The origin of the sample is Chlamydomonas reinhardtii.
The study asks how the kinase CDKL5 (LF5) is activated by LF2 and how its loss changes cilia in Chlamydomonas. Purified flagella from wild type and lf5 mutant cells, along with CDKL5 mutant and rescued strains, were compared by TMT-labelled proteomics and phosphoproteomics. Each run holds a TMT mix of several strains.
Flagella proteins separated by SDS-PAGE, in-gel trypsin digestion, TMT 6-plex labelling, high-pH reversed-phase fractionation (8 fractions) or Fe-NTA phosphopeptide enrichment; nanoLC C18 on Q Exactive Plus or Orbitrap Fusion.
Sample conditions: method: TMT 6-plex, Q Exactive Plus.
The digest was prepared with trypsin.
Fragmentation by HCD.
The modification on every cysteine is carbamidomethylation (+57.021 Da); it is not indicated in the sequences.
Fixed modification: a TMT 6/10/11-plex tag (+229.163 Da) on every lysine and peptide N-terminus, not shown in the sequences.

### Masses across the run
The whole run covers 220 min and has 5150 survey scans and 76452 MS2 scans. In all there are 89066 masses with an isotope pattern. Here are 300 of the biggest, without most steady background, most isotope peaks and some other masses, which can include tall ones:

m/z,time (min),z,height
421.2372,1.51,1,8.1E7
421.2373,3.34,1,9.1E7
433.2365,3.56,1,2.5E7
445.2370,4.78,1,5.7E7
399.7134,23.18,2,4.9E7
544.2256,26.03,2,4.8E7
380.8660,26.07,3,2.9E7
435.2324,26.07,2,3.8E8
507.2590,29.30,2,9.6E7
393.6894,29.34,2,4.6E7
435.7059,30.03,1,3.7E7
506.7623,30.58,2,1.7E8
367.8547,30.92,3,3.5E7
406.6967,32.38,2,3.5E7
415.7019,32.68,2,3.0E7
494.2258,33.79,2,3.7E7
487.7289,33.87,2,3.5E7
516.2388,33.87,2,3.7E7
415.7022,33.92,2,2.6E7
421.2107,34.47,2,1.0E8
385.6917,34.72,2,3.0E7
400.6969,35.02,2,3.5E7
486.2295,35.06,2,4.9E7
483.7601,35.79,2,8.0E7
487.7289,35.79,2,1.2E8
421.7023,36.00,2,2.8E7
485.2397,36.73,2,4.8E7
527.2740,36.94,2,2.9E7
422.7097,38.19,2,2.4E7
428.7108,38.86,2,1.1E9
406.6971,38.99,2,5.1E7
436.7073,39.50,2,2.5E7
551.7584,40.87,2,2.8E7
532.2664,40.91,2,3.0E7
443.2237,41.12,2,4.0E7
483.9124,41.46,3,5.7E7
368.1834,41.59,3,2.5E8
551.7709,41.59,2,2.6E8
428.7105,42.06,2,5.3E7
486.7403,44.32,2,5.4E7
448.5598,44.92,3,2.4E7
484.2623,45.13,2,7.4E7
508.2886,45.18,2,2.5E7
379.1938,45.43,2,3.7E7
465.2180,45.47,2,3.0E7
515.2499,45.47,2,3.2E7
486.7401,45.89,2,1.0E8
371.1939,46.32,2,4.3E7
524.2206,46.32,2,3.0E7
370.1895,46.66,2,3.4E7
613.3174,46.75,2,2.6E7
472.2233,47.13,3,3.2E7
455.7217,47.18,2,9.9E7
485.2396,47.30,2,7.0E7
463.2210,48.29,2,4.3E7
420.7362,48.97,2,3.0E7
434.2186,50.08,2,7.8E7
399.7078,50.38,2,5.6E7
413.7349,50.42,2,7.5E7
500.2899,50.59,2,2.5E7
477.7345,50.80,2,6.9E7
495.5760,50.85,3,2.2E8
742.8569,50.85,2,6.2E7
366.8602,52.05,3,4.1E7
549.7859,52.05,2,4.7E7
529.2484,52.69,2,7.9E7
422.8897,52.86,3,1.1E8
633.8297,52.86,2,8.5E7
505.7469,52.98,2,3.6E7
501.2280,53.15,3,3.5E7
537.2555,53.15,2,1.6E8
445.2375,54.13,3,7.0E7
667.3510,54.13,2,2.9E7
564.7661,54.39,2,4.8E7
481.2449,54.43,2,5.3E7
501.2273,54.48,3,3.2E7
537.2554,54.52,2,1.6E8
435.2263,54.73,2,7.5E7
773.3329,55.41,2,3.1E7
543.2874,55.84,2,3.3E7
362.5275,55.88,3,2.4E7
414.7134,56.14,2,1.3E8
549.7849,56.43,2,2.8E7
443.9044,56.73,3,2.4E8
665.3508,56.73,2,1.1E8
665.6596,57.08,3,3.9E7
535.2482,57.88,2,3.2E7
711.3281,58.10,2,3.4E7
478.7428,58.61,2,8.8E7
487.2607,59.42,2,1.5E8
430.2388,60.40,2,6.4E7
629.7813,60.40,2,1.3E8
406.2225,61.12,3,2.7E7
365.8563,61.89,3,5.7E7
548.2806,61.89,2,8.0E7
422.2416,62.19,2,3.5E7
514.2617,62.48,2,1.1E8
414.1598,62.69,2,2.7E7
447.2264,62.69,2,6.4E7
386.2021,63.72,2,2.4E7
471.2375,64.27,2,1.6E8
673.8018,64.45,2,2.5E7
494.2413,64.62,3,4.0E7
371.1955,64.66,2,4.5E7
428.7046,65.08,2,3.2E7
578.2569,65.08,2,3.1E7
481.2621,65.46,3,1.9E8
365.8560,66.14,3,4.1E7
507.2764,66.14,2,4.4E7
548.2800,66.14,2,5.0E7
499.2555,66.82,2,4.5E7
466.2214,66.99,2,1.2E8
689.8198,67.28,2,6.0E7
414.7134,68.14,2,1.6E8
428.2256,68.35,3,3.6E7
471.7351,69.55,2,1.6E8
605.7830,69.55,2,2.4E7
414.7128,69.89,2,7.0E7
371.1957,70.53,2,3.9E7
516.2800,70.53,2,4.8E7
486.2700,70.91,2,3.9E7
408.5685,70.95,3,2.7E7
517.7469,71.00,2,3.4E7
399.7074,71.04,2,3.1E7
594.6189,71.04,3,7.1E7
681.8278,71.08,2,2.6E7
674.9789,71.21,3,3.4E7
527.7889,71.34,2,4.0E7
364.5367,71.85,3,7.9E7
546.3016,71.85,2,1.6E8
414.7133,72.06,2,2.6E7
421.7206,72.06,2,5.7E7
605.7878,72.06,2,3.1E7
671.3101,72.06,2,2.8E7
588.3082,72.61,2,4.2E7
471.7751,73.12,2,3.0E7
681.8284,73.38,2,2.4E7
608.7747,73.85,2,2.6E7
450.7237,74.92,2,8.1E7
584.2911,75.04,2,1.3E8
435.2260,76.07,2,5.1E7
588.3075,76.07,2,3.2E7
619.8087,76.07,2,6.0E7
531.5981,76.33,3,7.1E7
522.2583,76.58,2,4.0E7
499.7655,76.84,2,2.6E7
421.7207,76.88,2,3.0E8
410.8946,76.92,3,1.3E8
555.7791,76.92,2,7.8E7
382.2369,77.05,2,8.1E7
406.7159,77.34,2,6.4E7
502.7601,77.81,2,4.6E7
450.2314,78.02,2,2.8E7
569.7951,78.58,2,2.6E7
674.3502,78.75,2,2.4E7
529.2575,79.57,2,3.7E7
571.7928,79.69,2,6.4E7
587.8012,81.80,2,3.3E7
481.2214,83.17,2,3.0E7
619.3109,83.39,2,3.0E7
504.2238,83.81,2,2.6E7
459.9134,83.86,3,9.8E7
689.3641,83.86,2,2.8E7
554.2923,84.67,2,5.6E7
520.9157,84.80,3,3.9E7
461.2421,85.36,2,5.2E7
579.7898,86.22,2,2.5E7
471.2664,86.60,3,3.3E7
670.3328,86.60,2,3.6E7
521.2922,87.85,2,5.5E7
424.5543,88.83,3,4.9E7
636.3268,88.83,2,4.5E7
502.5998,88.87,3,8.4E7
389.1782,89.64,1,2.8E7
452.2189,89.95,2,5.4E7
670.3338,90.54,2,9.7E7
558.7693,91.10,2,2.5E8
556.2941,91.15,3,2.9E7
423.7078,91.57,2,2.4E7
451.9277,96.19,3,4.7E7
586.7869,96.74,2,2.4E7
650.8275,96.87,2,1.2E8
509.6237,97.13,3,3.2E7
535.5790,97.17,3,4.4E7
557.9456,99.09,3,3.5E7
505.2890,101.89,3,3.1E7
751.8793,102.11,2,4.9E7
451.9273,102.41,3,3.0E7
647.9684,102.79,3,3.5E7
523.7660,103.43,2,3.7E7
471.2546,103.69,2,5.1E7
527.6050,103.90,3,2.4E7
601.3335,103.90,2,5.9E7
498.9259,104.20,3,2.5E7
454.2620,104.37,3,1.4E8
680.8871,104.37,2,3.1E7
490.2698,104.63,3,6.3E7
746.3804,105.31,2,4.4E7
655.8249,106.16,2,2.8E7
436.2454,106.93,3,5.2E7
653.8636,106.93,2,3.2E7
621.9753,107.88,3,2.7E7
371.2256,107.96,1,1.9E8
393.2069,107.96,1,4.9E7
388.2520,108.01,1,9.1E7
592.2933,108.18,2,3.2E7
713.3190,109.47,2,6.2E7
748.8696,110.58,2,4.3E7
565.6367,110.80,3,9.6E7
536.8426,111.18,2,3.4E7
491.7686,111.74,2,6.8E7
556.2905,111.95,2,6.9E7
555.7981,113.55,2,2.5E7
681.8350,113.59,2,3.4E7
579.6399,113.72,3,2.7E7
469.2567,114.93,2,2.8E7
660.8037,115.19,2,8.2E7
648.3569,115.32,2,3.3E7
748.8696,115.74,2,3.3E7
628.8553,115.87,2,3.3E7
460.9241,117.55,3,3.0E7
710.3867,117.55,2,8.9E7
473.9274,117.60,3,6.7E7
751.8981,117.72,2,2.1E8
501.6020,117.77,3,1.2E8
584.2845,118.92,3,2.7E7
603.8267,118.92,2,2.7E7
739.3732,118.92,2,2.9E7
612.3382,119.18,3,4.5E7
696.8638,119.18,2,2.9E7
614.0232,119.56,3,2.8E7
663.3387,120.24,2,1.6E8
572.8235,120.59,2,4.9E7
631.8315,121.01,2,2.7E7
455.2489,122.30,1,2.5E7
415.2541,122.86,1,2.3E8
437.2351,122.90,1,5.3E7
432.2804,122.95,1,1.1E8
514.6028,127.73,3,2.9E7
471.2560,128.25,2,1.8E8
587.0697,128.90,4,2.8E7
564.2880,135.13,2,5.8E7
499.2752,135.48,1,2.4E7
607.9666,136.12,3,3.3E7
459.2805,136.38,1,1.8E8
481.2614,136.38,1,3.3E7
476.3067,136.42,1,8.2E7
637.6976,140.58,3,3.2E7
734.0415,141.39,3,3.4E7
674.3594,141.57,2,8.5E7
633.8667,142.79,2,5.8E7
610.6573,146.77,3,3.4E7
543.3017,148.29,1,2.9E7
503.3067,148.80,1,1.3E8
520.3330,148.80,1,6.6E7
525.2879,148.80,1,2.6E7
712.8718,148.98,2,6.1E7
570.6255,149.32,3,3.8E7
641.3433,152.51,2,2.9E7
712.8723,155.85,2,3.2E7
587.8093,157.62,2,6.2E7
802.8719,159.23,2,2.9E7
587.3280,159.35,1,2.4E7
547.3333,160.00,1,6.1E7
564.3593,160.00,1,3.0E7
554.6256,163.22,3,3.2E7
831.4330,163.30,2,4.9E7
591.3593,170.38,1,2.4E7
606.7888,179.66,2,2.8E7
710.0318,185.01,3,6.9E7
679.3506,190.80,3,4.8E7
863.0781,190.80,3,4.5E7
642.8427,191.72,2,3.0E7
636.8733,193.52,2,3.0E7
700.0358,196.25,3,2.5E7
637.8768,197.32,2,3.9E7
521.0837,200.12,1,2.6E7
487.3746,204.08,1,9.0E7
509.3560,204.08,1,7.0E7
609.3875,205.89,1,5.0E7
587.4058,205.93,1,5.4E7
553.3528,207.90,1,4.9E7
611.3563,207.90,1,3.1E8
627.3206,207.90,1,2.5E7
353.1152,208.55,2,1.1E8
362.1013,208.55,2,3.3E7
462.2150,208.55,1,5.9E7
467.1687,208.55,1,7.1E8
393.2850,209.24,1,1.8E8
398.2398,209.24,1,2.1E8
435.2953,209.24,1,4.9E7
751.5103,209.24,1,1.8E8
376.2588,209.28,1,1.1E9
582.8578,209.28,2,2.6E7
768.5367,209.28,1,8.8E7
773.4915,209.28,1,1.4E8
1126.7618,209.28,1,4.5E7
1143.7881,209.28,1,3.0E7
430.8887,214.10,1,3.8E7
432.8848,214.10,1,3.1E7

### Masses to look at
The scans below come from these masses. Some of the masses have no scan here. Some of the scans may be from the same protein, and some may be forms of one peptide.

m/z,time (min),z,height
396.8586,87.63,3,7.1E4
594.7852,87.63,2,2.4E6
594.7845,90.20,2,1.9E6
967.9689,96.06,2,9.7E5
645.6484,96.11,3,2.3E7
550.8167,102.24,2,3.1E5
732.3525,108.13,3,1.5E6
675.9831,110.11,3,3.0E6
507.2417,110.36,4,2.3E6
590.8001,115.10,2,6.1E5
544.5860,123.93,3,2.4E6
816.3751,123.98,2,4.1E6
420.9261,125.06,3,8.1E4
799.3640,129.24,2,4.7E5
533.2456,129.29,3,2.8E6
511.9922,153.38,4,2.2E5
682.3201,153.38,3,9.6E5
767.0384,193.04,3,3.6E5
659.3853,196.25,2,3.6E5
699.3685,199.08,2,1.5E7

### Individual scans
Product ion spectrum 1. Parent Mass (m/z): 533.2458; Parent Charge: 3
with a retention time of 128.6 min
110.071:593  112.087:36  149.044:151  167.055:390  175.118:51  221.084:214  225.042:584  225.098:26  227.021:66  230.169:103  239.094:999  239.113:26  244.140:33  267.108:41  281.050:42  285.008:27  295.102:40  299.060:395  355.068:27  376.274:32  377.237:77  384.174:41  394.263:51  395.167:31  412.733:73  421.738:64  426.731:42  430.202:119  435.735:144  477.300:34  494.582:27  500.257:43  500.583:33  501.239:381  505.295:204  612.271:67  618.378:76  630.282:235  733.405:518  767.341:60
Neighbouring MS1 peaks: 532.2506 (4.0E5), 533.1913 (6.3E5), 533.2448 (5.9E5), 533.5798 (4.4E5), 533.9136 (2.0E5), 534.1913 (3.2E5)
Annotation: 110.07 is Imm-H; 733.41 is b4; 501.24 is y5-H3PO4; 630.28 is y6-H3PO4; 505.30 is b2; 435.74 is b5^2; 430.20 is y4-H3PO4; 230.17 is intact tag; 377.24 is b1; 618.38 is b3; 767.34 is y7-H3PO4; 175.12 is y1; 500.26 is b6^2; 426.73 is b5-H2O^2; 267.11 is HE internal; 384.17 is y7-H3PO4^2; 112.09 is Imm-R-NH3; 477.30 is a2; 500.58 is parent-H3PO4^3; 244.14 is y2-H3PO4; 395.17 is HEAG internal; 239.11 is HE-CO internal
Call: FQLDHEAGES[Phospho]R - confident, 99%
From: Uncharacterized protein (CHLRE_12g517050v5, A8J6A9)

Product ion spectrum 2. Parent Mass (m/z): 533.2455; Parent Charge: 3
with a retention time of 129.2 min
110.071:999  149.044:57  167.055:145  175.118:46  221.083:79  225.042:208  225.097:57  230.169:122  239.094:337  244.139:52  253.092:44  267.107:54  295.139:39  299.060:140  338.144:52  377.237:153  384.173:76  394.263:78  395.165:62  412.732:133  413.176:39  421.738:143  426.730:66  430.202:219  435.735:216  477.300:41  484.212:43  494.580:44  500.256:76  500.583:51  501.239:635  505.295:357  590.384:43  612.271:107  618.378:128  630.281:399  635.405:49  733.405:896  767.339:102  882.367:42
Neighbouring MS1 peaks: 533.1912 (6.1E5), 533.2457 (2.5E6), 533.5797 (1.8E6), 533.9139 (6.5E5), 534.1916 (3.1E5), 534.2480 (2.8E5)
Same precursor as scan 1. Recurring here: that scan's b1, b2, b3, b4, b5^2, b6^2 and y1.
Annotation: 110.07 is Imm-H; 733.41 is b4; 501.24 is y5-H3PO4; 630.28 is y6-H3PO4; 505.30 is b2; 430.20 is y4-H3PO4; 435.74 is b5^2; 377.24 is b1; 618.38 is b3; 230.17 is intact tag; 767.34 is y7-H3PO4; 384.17 is y7-H3PO4^2; 500.26 is b6^2; 426.73 is b5-H2O^2; 395.17 is HEAG internal; 225.10 is DH-CO internal; 267.11 is HE internal; 244.14 is y2-H3PO4; 338.14 is HEA internal; 500.58 is parent-H3PO4^3; 175.12 is y1; 253.09 is DH internal; 590.38 is a3; 882.37 is y8-H3PO4; 477.30 is a2
Call: FQLDHEAGES[Phospho]R - confident, 99%
From: Uncharacterized protein (CHLRE_12g517050v5, A8J6A9)

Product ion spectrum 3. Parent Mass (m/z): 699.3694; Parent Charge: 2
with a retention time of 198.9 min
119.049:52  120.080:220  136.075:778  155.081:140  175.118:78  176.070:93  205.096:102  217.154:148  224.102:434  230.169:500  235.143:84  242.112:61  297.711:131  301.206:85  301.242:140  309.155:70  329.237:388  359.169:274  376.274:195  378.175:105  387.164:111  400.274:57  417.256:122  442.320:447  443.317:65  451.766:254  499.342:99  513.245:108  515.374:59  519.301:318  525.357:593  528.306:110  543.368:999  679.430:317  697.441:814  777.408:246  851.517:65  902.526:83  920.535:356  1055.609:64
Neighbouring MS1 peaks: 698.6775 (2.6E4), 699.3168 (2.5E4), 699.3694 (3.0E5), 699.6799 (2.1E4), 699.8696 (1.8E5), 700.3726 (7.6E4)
Annotation: 543.37 is b3; 697.44 is b5; 136.08 is Imm-Y; 525.36 is b3-H2O; 230.17 is intact tag; 442.32 is b2; 329.24 is b1; 920.54 is b8-H3PO4; 679.43 is b5-H2O; 217.15 is y2; 155.08 is PG internal; 301.24 is a1; 309.16 is PGPG internal; 851.52 is b7; 515.37 is a3
Call: VLTPGPGS[Phospho]YVV - probable, 85%; or none of these - unlikely, 15%
From: Uncharacterized protein (CHLRE_12g517050v5, A8J6A9)

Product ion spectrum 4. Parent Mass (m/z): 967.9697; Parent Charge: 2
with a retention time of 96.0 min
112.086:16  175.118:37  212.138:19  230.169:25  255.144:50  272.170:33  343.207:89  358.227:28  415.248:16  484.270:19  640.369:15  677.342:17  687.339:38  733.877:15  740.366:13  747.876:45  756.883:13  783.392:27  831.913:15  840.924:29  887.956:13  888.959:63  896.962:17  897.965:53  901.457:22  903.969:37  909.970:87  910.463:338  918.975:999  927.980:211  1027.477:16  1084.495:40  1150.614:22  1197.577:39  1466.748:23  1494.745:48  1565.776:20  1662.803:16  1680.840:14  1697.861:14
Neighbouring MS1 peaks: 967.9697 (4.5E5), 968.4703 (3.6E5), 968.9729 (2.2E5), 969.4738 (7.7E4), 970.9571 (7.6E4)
Annotation: 918.98 is parent-H3PO4^2; 343.21 is y3; 255.14 is y2-NH3; 1494.75 is b14-H3PO4; 747.88 is b14-H3PO4^2; 1084.50 is y12; 1197.58 is y13; 687.34 is y7; 175.12 is y1; 272.17 is y2; 358.23 is b1; 783.39 is b15-H3PO4^2; 230.17 is intact tag; 1150.61 is b10-H3PO4; 1565.78 is b15-H3PO4; 484.27 is b3-H3PO4; 677.34 is y14^2; 1027.48 is y11; 112.09 is Imm-R-NH3; 415.25 is b2; 640.37 is b4-H3PO4; 831.91 is b16-H3PO4^2; 740.37 is y16-H3PO4^2
Call: QGS[Phospho]RLGPGGETGGEAPR - confident, 99%
From: Uncharacterized protein (CHLRE_12g517050v5, A8J6A9)

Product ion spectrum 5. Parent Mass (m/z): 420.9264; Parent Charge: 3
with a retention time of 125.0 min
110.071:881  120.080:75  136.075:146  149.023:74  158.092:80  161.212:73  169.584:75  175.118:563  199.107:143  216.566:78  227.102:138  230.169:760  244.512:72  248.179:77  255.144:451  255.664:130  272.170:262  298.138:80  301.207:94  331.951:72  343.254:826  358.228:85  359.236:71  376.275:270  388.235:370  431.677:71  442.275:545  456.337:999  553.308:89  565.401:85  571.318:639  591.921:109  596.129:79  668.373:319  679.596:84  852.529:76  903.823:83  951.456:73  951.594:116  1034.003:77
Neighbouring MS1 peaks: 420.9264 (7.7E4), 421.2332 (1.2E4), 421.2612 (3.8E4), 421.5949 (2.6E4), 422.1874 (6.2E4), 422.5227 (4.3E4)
Annotation: 456.34 is b2; 110.07 is Imm-H; 343.25 is b1; 230.17 is intact tag; 571.32 is y5; 175.12 is y1; 442.28 is y4; 255.14 is y2-NH3; 668.37 is y6; 272.17 is y2; 199.11 is PE-CO internal; 227.10 is PE internal; 553.31 is y5-H2O; 565.40 is a3; 158.09 is y1-NH3; 298.14 is PEA internal
Call: LLHPEAVPR - confident, 99%
From: Elongation factor EF-3 (CHLRE_14g615950v5, A0A2K3CXL2)

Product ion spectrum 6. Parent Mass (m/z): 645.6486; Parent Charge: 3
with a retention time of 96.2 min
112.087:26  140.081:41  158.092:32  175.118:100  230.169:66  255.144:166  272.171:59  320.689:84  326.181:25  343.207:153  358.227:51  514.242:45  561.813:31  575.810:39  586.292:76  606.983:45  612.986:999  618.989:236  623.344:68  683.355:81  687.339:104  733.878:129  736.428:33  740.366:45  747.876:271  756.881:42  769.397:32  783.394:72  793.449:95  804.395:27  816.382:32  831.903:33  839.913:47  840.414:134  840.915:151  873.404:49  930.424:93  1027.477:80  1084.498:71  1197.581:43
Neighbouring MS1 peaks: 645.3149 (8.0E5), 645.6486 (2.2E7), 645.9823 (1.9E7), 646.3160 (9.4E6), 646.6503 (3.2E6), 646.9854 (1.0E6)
Same neutral mass as scan 4, in a different charge state and at about the same time. Recurring here: that scan's b1, y1, y2, y3, y7, y11, y12 and y13.
Annotation: 612.99 is parent-H3PO4^3; 747.88 is b14-H3PO4^2; 255.14 is y2-NH3; 343.21 is y3; 687.34 is y7; 175.12 is y1; 930.42 is y10; 320.69 is b4-H3PO4^2; 683.36 is b13-H3PO4^2; 1027.48 is y11; 586.29 is y6; 783.39 is b15-H3PO4^2; 1084.50 is y12; 230.17 is intact tag; 272.17 is y2; 358.23 is b1; 873.40 is y9; 514.24 is y11^2; 740.37 is y16-H3PO4^2; 1197.58 is y13; 575.81 is b10-H3PO4^2; 158.09 is y1-NH3; 816.38 is y8; 112.09 is Imm-R-NH3; 326.18 is y3-NH3
Call: QGS[Phospho]RLGPGGETGGEAPR - confident, 99%
From: Uncharacterized protein (CHLRE_12g517050v5, A8J6A9)

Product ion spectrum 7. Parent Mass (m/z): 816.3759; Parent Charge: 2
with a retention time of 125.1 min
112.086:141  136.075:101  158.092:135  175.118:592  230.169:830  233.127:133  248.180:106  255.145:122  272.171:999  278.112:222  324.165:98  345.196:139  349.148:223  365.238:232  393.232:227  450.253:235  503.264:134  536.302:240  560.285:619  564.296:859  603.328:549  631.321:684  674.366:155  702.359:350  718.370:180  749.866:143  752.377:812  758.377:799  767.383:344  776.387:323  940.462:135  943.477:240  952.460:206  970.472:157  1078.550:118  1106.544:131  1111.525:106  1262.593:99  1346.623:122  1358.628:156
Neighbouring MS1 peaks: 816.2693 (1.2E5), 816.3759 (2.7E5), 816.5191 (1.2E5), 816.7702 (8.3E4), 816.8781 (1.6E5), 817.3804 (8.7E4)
Annotation: 272.17 is y2; 564.30 is b3; 230.17 is intact tag; 175.12 is y1; 767.38 is parent-H3PO4^2; 536.30 is a3; 943.48 is b8; 450.25 is b2; 365.24 is a1; 393.23 is b1; 718.37 is b5; 970.47 is y10-H3PO4; 112.09 is Imm-R-NH3; 158.09 is y1-NH3; 1106.54 is b9; 255.15 is y2-NH3; 1078.55 is a9; 136.08 is Imm-Y; 1262.59 is b11-H3PO4
Call: YGNPGPGAYSS[Phospho]PR - probable, 95%
From: Uncharacterized protein (CHLRE_12g517050v5, A8J6A9)

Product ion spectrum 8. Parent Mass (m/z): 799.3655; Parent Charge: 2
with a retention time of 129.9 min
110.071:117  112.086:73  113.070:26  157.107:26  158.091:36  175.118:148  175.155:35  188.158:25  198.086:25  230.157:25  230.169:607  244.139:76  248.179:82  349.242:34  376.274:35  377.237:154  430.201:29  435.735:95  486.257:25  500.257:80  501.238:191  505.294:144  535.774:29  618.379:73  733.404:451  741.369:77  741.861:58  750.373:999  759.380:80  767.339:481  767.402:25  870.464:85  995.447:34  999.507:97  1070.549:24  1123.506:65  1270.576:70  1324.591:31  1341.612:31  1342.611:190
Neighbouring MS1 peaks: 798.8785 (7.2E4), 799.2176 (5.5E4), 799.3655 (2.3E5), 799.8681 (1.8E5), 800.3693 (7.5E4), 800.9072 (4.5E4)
Same neutral mass as scan 1, at another charge. The peaks in common include scan 1's b1, b2, b3, b4, b5^2, b6^2 and y1.
Annotation: 750.37 is parent-H3PO4^2; 230.17 is intact tag; 767.34 is y7-H3PO4; 733.40 is b4; 501.24 is y5-H3PO4; 377.24 is b1; 175.12 is y1; 505.29 is b2; 110.07 is Imm-H; 999.51 is b6; 435.74 is b5^2; 870.46 is b5; 500.26 is b6^2; 244.14 is y2-H3PO4; 618.38 is b3; 112.09 is Imm-R-NH3; 1123.51 is y10-H3PO4; 158.09 is y1-NH3; 995.45 is y9-H3PO4; 349.24 is a1; 535.77 is b7^2; 430.20 is y4-H3PO4; 157.11 is y1-H2O; 1070.55 is b7
Call: FQLDHEAGES[Phospho]R - confident, 99%
From: Uncharacterized protein (CHLRE_12g517050v5, A8J6A9)

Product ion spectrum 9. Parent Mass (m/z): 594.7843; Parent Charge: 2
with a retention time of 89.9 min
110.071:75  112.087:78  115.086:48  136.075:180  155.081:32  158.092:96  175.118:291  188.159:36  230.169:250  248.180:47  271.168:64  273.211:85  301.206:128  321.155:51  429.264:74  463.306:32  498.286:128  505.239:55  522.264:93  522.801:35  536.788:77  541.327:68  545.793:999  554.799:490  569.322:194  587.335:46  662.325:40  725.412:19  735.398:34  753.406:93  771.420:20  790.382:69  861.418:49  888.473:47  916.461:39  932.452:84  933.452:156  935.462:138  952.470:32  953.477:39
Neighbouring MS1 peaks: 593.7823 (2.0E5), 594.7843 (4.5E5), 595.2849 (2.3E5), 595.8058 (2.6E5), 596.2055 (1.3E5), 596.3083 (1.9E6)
Annotation: 545.79 is parent-H3PO4^2; 175.12 is y1; 230.17 is intact tag; 569.32 is b4-H3PO4; 136.08 is Imm-Y; 301.21 is b1; 498.29 is b3-H3PO4; 158.09 is y1-NH3; 522.26 is y4; 753.41 is b6-H3PO4; 273.21 is a1; 112.09 is Imm-R-NH3; 429.26 is b2; 790.38 is y7-H3PO4; 505.24 is y4-NH3; 321.16 is y2-NH3; 662.33 is y6-H3PO4; 916.46 is b7-H3PO4
Call: AQS[Phospho]APSYR - confident, 99%
From: Uncharacterized protein (CHLRE_12g517050v5, A8J6A9)

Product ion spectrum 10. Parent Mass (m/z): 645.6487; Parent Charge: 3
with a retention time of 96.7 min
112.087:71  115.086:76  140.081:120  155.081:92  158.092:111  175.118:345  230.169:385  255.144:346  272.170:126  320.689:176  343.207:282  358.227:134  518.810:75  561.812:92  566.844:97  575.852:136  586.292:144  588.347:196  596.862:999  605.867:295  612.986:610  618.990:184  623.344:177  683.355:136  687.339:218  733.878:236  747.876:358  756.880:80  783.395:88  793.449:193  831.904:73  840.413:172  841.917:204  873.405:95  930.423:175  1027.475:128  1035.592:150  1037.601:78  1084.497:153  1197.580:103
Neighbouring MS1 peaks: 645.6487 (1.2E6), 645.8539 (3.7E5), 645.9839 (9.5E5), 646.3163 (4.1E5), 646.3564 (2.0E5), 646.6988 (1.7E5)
Same precursor as scan 6. The peaks in common include that scan's y3, y6, y7, y9, y10, y11, y12 and y13.
Annotation: 612.99 is parent-H3PO4^3; 230.17 is intact tag; 747.88 is b14-H3PO4^2; 255.14 is y2-NH3; 175.12 is y1; 343.21 is y3; 687.34 is y7; 320.69 is b4-H3PO4^2; 930.42 is y10; 1084.50 is y12; 586.29 is y6; 683.36 is b13-H3PO4^2; 358.23 is b1; 1027.48 is y11; 272.17 is y2; 158.09 is y1-NH3; 1197.58 is y13; 873.41 is y9; 155.08 is GP internal; 783.40 is b15-H3PO4^2; 112.09 is Imm-R-NH3
Call: QGS[Phospho]RLGPGGETGGEAPR - confident, 99%
From: Uncharacterized protein (CHLRE_12g517050v5, A8J6A9)

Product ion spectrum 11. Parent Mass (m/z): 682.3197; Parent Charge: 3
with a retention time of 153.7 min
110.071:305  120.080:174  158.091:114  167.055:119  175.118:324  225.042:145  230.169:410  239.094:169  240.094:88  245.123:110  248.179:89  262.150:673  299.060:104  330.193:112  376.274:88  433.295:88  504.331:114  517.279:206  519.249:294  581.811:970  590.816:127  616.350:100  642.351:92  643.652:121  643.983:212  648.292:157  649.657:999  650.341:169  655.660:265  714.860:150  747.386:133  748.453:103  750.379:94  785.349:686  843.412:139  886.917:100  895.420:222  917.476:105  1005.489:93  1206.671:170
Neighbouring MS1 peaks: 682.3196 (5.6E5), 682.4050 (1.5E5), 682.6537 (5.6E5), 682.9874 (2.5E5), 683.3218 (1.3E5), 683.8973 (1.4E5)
Annotation: 649.66 is parent-H3PO4^3; 581.81 is b8-H3PO4^2; 785.35 is y7; 262.15 is y2; 230.17 is intact tag; 175.12 is y1; 110.07 is Imm-H; 519.25 is y5; 120.08 is Imm-F; 650.34 is b9-H3PO4^2; 648.29 is y6; 714.86 is b10-H3PO4^2; 843.41 is b13-H3PO4^2; 158.09 is y1-NH3; 330.19 is b4-H3PO4^2; 245.12 is y2-NH3; 750.38 is b11-H3PO4^2
Call: FGS[Phospho]RFQLDHEAGESR - confident, 99%
From: Uncharacterized protein (CHLRE_12g517050v5, A8J6A9)

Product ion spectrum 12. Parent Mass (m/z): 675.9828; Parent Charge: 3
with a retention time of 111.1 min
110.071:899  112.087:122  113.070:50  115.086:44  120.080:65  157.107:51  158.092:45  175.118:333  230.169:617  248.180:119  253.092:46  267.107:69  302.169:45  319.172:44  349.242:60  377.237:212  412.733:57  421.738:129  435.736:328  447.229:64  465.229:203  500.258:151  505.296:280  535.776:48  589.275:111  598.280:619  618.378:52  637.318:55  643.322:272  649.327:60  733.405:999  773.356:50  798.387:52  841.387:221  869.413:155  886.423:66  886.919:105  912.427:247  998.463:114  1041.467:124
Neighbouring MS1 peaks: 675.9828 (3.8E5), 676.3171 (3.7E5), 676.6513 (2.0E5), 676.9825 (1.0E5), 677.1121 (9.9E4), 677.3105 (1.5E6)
Compared with scan 8, this peptide measures about 428.21 Da heavier. Shared peaks include scan 8's b1, b2, b3, b4, b5^2, b6^2, b7^2 and y1.
Annotation: 733.41 is b4; 110.07 is Imm-H; 598.28 is y11-H3PO4^2; 230.17 is intact tag; 175.12 is y1; 435.74 is b5^2; 505.30 is b2; 643.32 is parent-H3PO4^3; 377.24 is b1; 465.23 is y9-H3PO4^2; 500.26 is b6^2; 112.09 is Imm-R-NH3; 267.11 is HE internal; 120.08 is Imm-F; 447.23 is y4; 349.24 is a1; 618.38 is b3; 157.11 is y1-H2O; 535.78 is b7^2; 253.09 is DH internal; 302.17 is y5^2; 158.09 is y1-NH3; 319.17 is y3
Call: FQLDHEAGES[Phospho]RQGSR - confident, 98%
From: Uncharacterized protein (CHLRE_12g517050v5, A8J6A9)

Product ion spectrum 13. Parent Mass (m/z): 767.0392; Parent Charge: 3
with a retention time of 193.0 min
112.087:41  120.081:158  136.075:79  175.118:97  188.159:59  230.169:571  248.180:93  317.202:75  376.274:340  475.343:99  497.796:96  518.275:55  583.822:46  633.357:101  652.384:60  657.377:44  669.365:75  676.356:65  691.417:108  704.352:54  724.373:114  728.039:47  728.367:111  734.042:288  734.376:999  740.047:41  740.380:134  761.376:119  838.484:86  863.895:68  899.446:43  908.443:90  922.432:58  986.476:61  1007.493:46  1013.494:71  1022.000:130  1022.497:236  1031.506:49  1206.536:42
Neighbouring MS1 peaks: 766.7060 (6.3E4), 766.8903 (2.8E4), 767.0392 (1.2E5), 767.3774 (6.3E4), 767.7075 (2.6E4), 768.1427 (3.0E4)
Annotation: 734.38 is parent-H3PO4^3 M+1; 230.17 is intact tag; 376.27 is y1; 734.04 is parent-H3PO4^3; 120.08 is Imm-F; 761.38 is b6; 691.42 is y4; 475.34 is y2; 497.80 is y6^2; 908.44 is b7; 838.48 is y5; 317.20 is b1; 676.36 is a5; 518.28 is b4; 704.35 is b5; 583.82 is y8^2; 1206.54 is b11-H3PO4; 112.09 is Imm-R-NH3
Call: SSGGWGFGS[Phospho]GDRFSEVK as its M+1 isotope - confident, 99%
From: Uncharacterized protein (CHLRE_12g517050v5, A8J6A9)

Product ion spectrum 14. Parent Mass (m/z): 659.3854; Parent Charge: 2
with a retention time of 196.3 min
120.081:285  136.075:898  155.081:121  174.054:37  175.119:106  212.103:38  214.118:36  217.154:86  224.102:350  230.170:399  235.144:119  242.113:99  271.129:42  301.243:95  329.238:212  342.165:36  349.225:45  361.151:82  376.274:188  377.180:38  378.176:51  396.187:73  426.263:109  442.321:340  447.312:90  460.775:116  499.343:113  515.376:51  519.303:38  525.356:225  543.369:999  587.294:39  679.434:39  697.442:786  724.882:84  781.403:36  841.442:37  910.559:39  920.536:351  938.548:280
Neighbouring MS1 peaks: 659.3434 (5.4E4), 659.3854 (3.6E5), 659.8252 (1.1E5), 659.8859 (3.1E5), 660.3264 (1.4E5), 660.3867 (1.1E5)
Against scan 3, this peptide measures about 79.97 Da lighter. Recurring here: scan 3's b1, b2, b3, b5 and y2.
Annotation: 543.37 is b3; 136.08 is Imm-Y; 697.44 is b5; 230.17 is intact tag; 920.54 is b8-H2O; 224.10 is PGS-H2O internal; 442.32 is b2; 938.55 is b8; 525.36 is b3-H2O; 329.24 is b1; 155.08 is PG internal; 242.11 is PGS internal; 301.24 is a1; 217.15 is y2; 396.19 is PGPGS internal; 515.38 is a3; 910.56 is a8; 679.43 is b5-H2O; 212.10 is GPG internal
Call: VLTPGPGSYVV - probable, 85%; or none of these - unlikely, 15%
From: Uncharacterized protein (CHLRE_12g517050v5, A8J6A9)

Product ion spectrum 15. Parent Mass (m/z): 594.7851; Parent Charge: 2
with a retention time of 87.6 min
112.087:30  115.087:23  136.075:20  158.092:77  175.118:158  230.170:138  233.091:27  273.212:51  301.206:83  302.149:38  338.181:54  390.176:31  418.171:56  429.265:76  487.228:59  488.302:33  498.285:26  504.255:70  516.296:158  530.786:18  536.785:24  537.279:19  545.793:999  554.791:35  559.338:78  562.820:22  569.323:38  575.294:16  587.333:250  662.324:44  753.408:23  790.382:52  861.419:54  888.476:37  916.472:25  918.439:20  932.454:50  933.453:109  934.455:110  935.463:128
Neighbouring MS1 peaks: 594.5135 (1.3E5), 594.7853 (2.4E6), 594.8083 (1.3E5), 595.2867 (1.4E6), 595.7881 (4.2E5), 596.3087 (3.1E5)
Same precursor as scan 9, but 2 min earlier. A modification may sit on another residue here, which would move the fragments between the two sites. Shared peaks include that scan's b1, b2 and y1.
Annotation: 545.79 is parent-H3PO4^2; 587.33 is b4; 516.30 is b3; 175.12 is y1; 230.17 is intact tag; 301.21 is b1; 559.34 is a4; 158.09 is y1-NH3; 429.27 is b2; 504.26 is y4-H3PO4; 338.18 is y2; 790.38 is y7-H3PO4; 273.21 is a1; 662.32 is y6-H3PO4; 569.32 is b4-H2O; 488.30 is a3; 112.09 is Imm-R-NH3; 498.29 is b3-H2O; 916.47 is b7-H3PO4; 753.41 is b6-H3PO4; 136.08 is Imm-Y; 575.29 is y5-H3PO4
Call: AQSAPS[Phospho]YR - confident, 99%
From: Uncharacterized protein (CHLRE_12g517050v5, A8J6A9)

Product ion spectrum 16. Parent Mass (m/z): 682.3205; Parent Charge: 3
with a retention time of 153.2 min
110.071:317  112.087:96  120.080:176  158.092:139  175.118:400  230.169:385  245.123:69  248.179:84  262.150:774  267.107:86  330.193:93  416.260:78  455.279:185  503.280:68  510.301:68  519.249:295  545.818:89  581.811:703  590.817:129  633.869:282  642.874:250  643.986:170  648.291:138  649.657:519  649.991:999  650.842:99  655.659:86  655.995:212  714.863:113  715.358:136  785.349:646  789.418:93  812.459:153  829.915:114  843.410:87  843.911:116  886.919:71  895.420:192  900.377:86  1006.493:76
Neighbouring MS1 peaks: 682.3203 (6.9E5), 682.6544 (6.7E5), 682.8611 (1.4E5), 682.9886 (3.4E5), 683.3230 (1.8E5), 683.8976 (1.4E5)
The same precursor as scan 11. The peaks in common include scan 11's y1, y2, y5, y6 and y7.
Annotation: 649.99 is parent-H3PO4^3 M+1; 262.15 is y2; 581.81 is b8-H3PO4^2; 785.35 is y7; 649.66 is parent-H3PO4^3; 175.12 is y1; 230.17 is intact tag; 110.07 is Imm-H; 519.25 is y5; 120.08 is Imm-F; 158.09 is y1-NH3; 648.29 is y6; 715.36 is b10-H3PO4^2 M+1; 843.91 is b13-H3PO4^2 M+1; 714.86 is b10-H3PO4^2; 112.09 is Imm-R-NH3; 330.19 is b4-H3PO4^2; 843.41 is b13-H3PO4^2; 267.11 is HE internal; 900.38 is y8; 886.92 is b14-H3PO4^2; 245.12 is y2-NH3; 503.28 is b3-H3PO4
Call: FGS[Phospho]RFQLDHEAGESR - confident, 99%
From: Uncharacterized protein (CHLRE_12g517050v5, A8J6A9)

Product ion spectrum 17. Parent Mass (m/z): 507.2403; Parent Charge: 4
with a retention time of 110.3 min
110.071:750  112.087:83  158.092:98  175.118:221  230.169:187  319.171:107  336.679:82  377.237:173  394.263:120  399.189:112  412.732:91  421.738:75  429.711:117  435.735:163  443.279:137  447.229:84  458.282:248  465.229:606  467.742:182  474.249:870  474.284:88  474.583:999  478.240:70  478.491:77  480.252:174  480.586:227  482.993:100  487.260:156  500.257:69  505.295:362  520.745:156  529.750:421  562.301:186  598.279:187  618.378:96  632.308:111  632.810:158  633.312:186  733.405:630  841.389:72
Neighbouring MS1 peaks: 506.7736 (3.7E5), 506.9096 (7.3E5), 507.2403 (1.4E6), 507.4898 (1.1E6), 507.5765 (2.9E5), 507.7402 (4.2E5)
The same neutral mass as scan 12, at another charge. Shared peaks include scan 12's b2, b3, b4, b5^2, b6^2, y1, y3 and y4.
Annotation: 110.07 is Imm-H; 733.41 is b4; 465.23 is y9-H3PO4^2; 529.75 is y10-H3PO4^2; 505.30 is b2; 175.12 is y1; 230.17 is intact tag; 598.28 is y11-H3PO4^2; 377.24 is b1; 435.74 is b5^2; 429.71 is y8-H3PO4^2; 319.17 is y3; 158.09 is y1-NH3; 618.38 is b3; 447.23 is y4; 112.09 is Imm-R-NH3; 336.68 is y6-H3PO4^2; 500.26 is b6^2
Call: FQLDHEAGES[Phospho]RQGSR - probable, 95%
From: Uncharacterized protein (CHLRE_12g517050v5, A8J6A9)

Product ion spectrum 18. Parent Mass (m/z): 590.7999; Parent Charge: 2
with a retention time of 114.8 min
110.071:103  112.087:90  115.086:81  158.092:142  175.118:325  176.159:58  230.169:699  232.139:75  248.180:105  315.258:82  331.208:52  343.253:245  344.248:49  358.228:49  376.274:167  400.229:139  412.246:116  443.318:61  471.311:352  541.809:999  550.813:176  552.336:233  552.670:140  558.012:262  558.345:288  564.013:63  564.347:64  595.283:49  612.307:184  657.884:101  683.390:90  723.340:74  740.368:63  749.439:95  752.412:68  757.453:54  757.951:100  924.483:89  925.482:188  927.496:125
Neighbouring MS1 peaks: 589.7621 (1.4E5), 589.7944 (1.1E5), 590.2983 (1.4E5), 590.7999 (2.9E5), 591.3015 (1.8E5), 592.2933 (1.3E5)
Annotation: 541.81 is parent-H3PO4^2; 230.17 is intact tag; 471.31 is b2; 175.12 is y1; 343.25 is b1; 612.31 is y6-H3PO4; 158.09 is y1-NH3; 400.23 is y4-H3PO4; 683.39 is b4; 112.09 is Imm-R-NH3; 315.26 is a1; 232.14 is y2; 752.41 is b5-H3PO4; 740.37 is y7-H3PO4; 443.32 is a2; 331.21 is y3
Call: LQPDS[Phospho]VGR - probable, 95%
From: Uncharacterized protein (CHLRE_12g517050v5, A8J6A9)

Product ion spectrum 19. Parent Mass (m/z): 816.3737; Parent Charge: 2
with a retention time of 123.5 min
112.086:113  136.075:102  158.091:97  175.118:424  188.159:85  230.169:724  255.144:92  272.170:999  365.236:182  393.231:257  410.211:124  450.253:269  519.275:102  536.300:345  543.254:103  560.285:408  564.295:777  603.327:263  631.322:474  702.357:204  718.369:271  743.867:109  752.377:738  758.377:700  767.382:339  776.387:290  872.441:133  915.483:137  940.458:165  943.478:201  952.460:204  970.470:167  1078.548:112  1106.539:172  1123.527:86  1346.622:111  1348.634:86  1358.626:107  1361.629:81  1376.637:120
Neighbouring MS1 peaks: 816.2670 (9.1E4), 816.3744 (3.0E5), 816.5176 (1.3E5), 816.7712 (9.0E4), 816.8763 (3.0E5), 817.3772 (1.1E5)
The same precursor as scan 7, but 2 min earlier. The peaks in common include scan 7's b1, b2, b3, b5, b8, b9, y1 and y2.
Annotation: 272.17 is y2; 564.30 is b3; 230.17 is intact tag; 175.12 is y1; 536.30 is a3; 767.38 is parent-H3PO4^2; 718.37 is b5; 450.25 is b2; 393.23 is b1; 943.48 is b8; 365.24 is a1; 1106.54 is b9; 970.47 is y10-H3PO4; 915.48 is a8; 872.44 is b7; 112.09 is Imm-R-NH3; 1078.55 is a9; 543.25 is PGPGAY internal; 136.08 is Imm-Y; 158.09 is y1-NH3; 255.14 is y2-NH3
Call: YGNPGPGAYSS[Phospho]PR - probable, 95%
From: Uncharacterized protein (CHLRE_12g517050v5, A8J6A9)

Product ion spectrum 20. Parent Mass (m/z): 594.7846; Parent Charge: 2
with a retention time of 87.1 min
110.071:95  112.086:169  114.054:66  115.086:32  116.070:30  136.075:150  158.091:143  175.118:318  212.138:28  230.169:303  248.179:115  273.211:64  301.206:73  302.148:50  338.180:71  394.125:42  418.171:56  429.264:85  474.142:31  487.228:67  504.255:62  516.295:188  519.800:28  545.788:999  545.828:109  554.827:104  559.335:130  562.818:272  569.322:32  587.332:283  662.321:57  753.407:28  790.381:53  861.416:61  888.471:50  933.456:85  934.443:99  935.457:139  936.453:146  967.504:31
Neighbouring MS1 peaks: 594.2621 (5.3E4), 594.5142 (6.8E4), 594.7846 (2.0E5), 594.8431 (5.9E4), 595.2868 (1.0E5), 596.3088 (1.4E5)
Same precursor as scan 9, but 3 min earlier. A modification may sit on another residue here, which would move the fragments between the two sites. Shared peaks include that scan's b1, b2 and y1.
Annotation: 545.79 is parent-H3PO4^2; 175.12 is y1; 230.17 is intact tag; 587.33 is b4; 516.30 is b3; 112.09 is Imm-R-NH3; 136.08 is Imm-Y; 158.09 is y1-NH3; 559.34 is a4; 429.26 is b2; 301.21 is b1; 338.18 is y2; 273.21 is a1; 504.26 is y4-H3PO4; 662.32 is y6-H3PO4; 790.38 is y7-H3PO4; 569.32 is b4-H2O; 753.41 is b6-H3PO4
Call: AQSAPS[Phospho]YR - confident, 99%
From: Uncharacterized protein (CHLRE_12g517050v5, A8J6A9)

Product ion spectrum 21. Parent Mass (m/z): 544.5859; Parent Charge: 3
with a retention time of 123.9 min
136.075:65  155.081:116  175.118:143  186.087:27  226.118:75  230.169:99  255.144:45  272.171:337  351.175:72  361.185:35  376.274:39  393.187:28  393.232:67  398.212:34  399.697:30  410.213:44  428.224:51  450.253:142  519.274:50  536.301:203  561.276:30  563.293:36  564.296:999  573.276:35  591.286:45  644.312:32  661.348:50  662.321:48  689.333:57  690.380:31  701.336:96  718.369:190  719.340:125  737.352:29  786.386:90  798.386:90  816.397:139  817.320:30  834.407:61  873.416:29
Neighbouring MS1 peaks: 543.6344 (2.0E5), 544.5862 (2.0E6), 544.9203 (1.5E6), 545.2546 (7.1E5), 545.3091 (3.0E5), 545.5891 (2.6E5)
Same neutral mass as scan 7, in a different charge state. Shared peaks include scan 7's b1, b2, b3, b5, y1 and y2.
Annotation: 564.30 is b3; 272.17 is y2; 536.30 is a3; 718.37 is b5; 175.12 is y1; 450.25 is b2; 816.40 is y8-H3PO4; 719.34 is y7-H3PO4; 155.08 is PG internal; 230.17 is intact tag; 701.34 is b5-NH3; 226.12 is PGA internal; 393.23 is b1; 136.08 is Imm-Y; 428.22 is y4-H3PO4; 661.35 is b4; 662.32 is y6-H3PO4; 591.29 is y5-H3PO4; 255.14 is y2-NH3; 817.32 is y7; 873.42 is y9-H3PO4
Call: YGNPGPGAYSS[Phospho]PR - probable, 85%; or YGNPGPGAYS[Phospho]SPR - unlikely, 15%
Positional isomers that this scan does not fully resolve.
From: Uncharacterized protein (CHLRE_12g517050v5, A8J6A9)

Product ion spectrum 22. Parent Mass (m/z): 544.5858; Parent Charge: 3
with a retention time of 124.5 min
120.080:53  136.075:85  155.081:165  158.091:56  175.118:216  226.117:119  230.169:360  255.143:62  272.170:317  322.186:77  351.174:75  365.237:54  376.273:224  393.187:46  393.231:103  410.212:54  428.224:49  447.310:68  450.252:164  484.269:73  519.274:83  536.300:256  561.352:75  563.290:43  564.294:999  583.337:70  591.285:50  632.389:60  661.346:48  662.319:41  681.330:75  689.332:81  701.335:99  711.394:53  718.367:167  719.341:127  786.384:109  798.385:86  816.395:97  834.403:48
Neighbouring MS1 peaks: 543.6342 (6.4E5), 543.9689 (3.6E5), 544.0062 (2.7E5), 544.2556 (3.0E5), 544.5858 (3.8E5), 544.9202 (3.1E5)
The same precursor as scan 21. Shared peaks include that scan's b1, b2, b3, b4, b5, y1 and y2.
Annotation: 564.29 is b3; 230.17 is intact tag; 272.17 is y2; 536.30 is a3; 175.12 is y1; 718.37 is b5; 155.08 is PG internal; 450.25 is b2; 719.34 is y7-H3PO4; 226.12 is PGA internal; 393.23 is b1; 701.34 is b5-NH3; 816.40 is y8-H3PO4; 136.08 is Imm-Y; 255.14 is y2-NH3; 158.09 is y1-NH3; 365.24 is a1; 591.29 is y5-H3PO4; 428.22 is y4-H3PO4; 661.35 is b4; 662.32 is y6-H3PO4
Call: YGNPGPGAYSS[Phospho]PR - likely, 80%; or YGNPGPGAYS[Phospho]SPR - unlikely, 20%
Positional isomers that this scan does not fully resolve.
From: Uncharacterized protein (CHLRE_12g517050v5, A8J6A9)

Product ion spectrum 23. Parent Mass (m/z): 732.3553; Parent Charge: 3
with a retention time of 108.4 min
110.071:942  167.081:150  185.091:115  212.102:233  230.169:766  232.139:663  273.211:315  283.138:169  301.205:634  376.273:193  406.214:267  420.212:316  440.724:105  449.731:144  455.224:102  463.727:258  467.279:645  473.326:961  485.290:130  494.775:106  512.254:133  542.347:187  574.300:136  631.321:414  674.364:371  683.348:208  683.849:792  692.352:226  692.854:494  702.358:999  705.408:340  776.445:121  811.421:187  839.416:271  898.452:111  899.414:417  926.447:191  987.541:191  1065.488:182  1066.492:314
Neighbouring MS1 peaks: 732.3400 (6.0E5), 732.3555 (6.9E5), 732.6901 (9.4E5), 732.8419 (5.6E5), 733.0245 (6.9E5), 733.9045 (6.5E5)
Annotation: 702.36 is b5; 473.33 is y2; 110.07 is Imm-H; 230.17 is intact tag; 631.32 is b4; 674.36 is a5; 705.41 is y4-H3PO4; 420.21 is b6^2; 839.42 is b6; 463.73 is b7^2; 212.10 is PN internal; 376.27 is y1; 987.54 is y7-H3PO4; 926.45 is b7; 811.42 is a6; 542.35 is y3-H3PO4; 283.14 is PNA internal; 167.08 is SP-H2O internal; 574.30 is b3; 512.25 is b8^2; 776.45 is y5-H3PO4; 185.09 is SP internal; 898.45 is a7
Call: ESQGAHSPSPNAYS[Phospho]PK - confident, 99%
From: Uncharacterized protein (CHLRE_12g517050v5, A8J6A9)

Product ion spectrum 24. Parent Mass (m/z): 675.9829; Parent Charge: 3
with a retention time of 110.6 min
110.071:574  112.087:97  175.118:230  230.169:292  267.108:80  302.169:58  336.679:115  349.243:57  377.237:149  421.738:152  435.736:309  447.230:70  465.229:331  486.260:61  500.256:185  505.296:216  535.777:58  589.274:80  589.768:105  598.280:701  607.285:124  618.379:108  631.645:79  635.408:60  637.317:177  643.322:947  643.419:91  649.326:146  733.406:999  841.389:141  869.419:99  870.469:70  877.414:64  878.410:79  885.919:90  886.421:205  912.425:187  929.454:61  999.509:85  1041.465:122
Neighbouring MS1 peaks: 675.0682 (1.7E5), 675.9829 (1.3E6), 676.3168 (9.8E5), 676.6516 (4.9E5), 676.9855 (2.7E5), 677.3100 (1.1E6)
The same precursor as scan 12. The peaks in common include that scan's b3, b4, b5^2, b6^2, b7^2, y1, y4 and y5^2.
Annotation: 733.41 is b4; 643.32 is parent-H3PO4^3; 598.28 is y11-H3PO4^2; 110.07 is Imm-H; 465.23 is y9-H3PO4^2; 435.74 is b5^2; 230.17 is intact tag; 175.12 is y1; 505.30 is b2; 500.26 is b6^2; 377.24 is b1; 336.68 is y6-H3PO4^2; 618.38 is b3; 112.09 is Imm-R-NH3; 999.51 is b6; 267.11 is HE internal; 447.23 is y4; 870.47 is b5; 929.45 is y9-H3PO4; 535.78 is b7^2; 302.17 is y5^2; 349.24 is a1
Call: FQLDHEAGES[Phospho]RQGSR - probable, 90%; or FQLDHEAGESRQGS[Phospho]R - unlikely, 5%
Positional isomers that this scan does not fully resolve.
From: Uncharacterized protein (CHLRE_12g517050v5, A8J6A9)

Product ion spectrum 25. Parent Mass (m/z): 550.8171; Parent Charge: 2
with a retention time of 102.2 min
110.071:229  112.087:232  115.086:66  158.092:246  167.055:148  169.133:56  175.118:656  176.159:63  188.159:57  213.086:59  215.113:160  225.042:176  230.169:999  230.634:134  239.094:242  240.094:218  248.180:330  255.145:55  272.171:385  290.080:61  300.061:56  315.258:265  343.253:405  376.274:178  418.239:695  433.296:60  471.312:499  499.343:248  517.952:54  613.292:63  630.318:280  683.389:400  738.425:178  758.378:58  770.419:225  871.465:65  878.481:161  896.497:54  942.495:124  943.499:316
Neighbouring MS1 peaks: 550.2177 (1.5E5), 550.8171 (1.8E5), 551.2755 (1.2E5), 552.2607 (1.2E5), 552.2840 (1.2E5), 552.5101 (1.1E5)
Against scan 18, this peptide measures about 79.97 Da lighter. The peaks in common include scan 18's b1, b2, b4 and y1.
Annotation: 230.17 is intact tag; 418.24 is y4; 175.12 is y1; 471.31 is b2; 343.25 is b1; 683.39 is b4; 630.32 is y6; 315.26 is a1; 158.09 is y1-NH3; 112.09 is Imm-R-NH3; 770.42 is b5; 215.11 is y2-NH3; 613.29 is y6-NH3; 213.09 is PD internal; 758.38 is y7
Call: LQPDSVGR - confident, 99%
From: Uncharacterized protein (CHLRE_12g517050v5, A8J6A9)

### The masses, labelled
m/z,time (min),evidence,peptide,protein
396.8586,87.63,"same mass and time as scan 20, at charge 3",AQSAPS[Phospho]YR,Uncharacterized protein (A8J6A9)
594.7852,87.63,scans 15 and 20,AQSAPS[Phospho]YR,Uncharacterized protein (A8J6A9)
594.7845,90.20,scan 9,AQS[Phospho]APSYR,Uncharacterized protein (A8J6A9)
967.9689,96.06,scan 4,QGS[Phospho]RLGPGGETGGEAPR,Uncharacterized protein (A8J6A9)
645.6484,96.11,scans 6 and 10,QGS[Phospho]RLGPGGETGGEAPR,Uncharacterized protein (A8J6A9)
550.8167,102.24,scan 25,LQPDSVGR,Uncharacterized protein (A8J6A9)
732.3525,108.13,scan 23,ESQGAHSPSPNAYS[Phospho]PK,Uncharacterized protein (A8J6A9)
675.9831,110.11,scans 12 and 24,FQLDHEAGES[Phospho]RQGSR,Uncharacterized protein (A8J6A9)
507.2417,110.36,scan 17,FQLDHEAGES[Phospho]RQGSR,Uncharacterized protein (A8J6A9)
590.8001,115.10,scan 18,LQPDS[Phospho]VGR,Uncharacterized protein (A8J6A9)
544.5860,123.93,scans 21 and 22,YGNPGPGAYSS[Phospho]PR (site uncertain),Uncharacterized protein (A8J6A9)
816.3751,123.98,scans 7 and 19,YGNPGPGAYSS[Phospho]PR,Uncharacterized protein (A8J6A9)
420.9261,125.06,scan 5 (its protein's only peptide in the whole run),LLHPEAVPR,Elongation factor EF-3 (A0A2K3CXL2) (rests on one peptide)
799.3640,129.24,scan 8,FQLDHEAGES[Phospho]R,Uncharacterized protein (A8J6A9)
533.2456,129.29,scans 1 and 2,FQLDHEAGES[Phospho]R,Uncharacterized protein (A8J6A9)
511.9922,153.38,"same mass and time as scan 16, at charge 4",FGS[Phospho]RFQLDHEAGESR,Uncharacterized protein (A8J6A9)
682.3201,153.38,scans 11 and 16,FGS[Phospho]RFQLDHEAGESR,Uncharacterized protein (A8J6A9)
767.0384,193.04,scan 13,SSGGWGFGS[Phospho]GDRFSEVK as its M+1 isotope,Uncharacterized protein (A8J6A9)
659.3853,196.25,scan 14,VLTPGPGSYVV,Uncharacterized protein (A8J6A9)
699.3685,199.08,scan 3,VLTPGPGS[Phospho]YVV,Uncharacterized protein (A8J6A9)

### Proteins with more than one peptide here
- Scans 1, 2, 3, 4, 6, 7, 8, 9, 10, 11, 12, 13, 14, 15, 16, 17, 18, 19, 20, 21, 22, 23, 24 and 25: 10 peptides of Uncharacterized protein (CHLRE_12g517050v5, A8J6A9). These scans cover residues 70-130, 251-266, 275-291 and 300-310 of its 310 residues.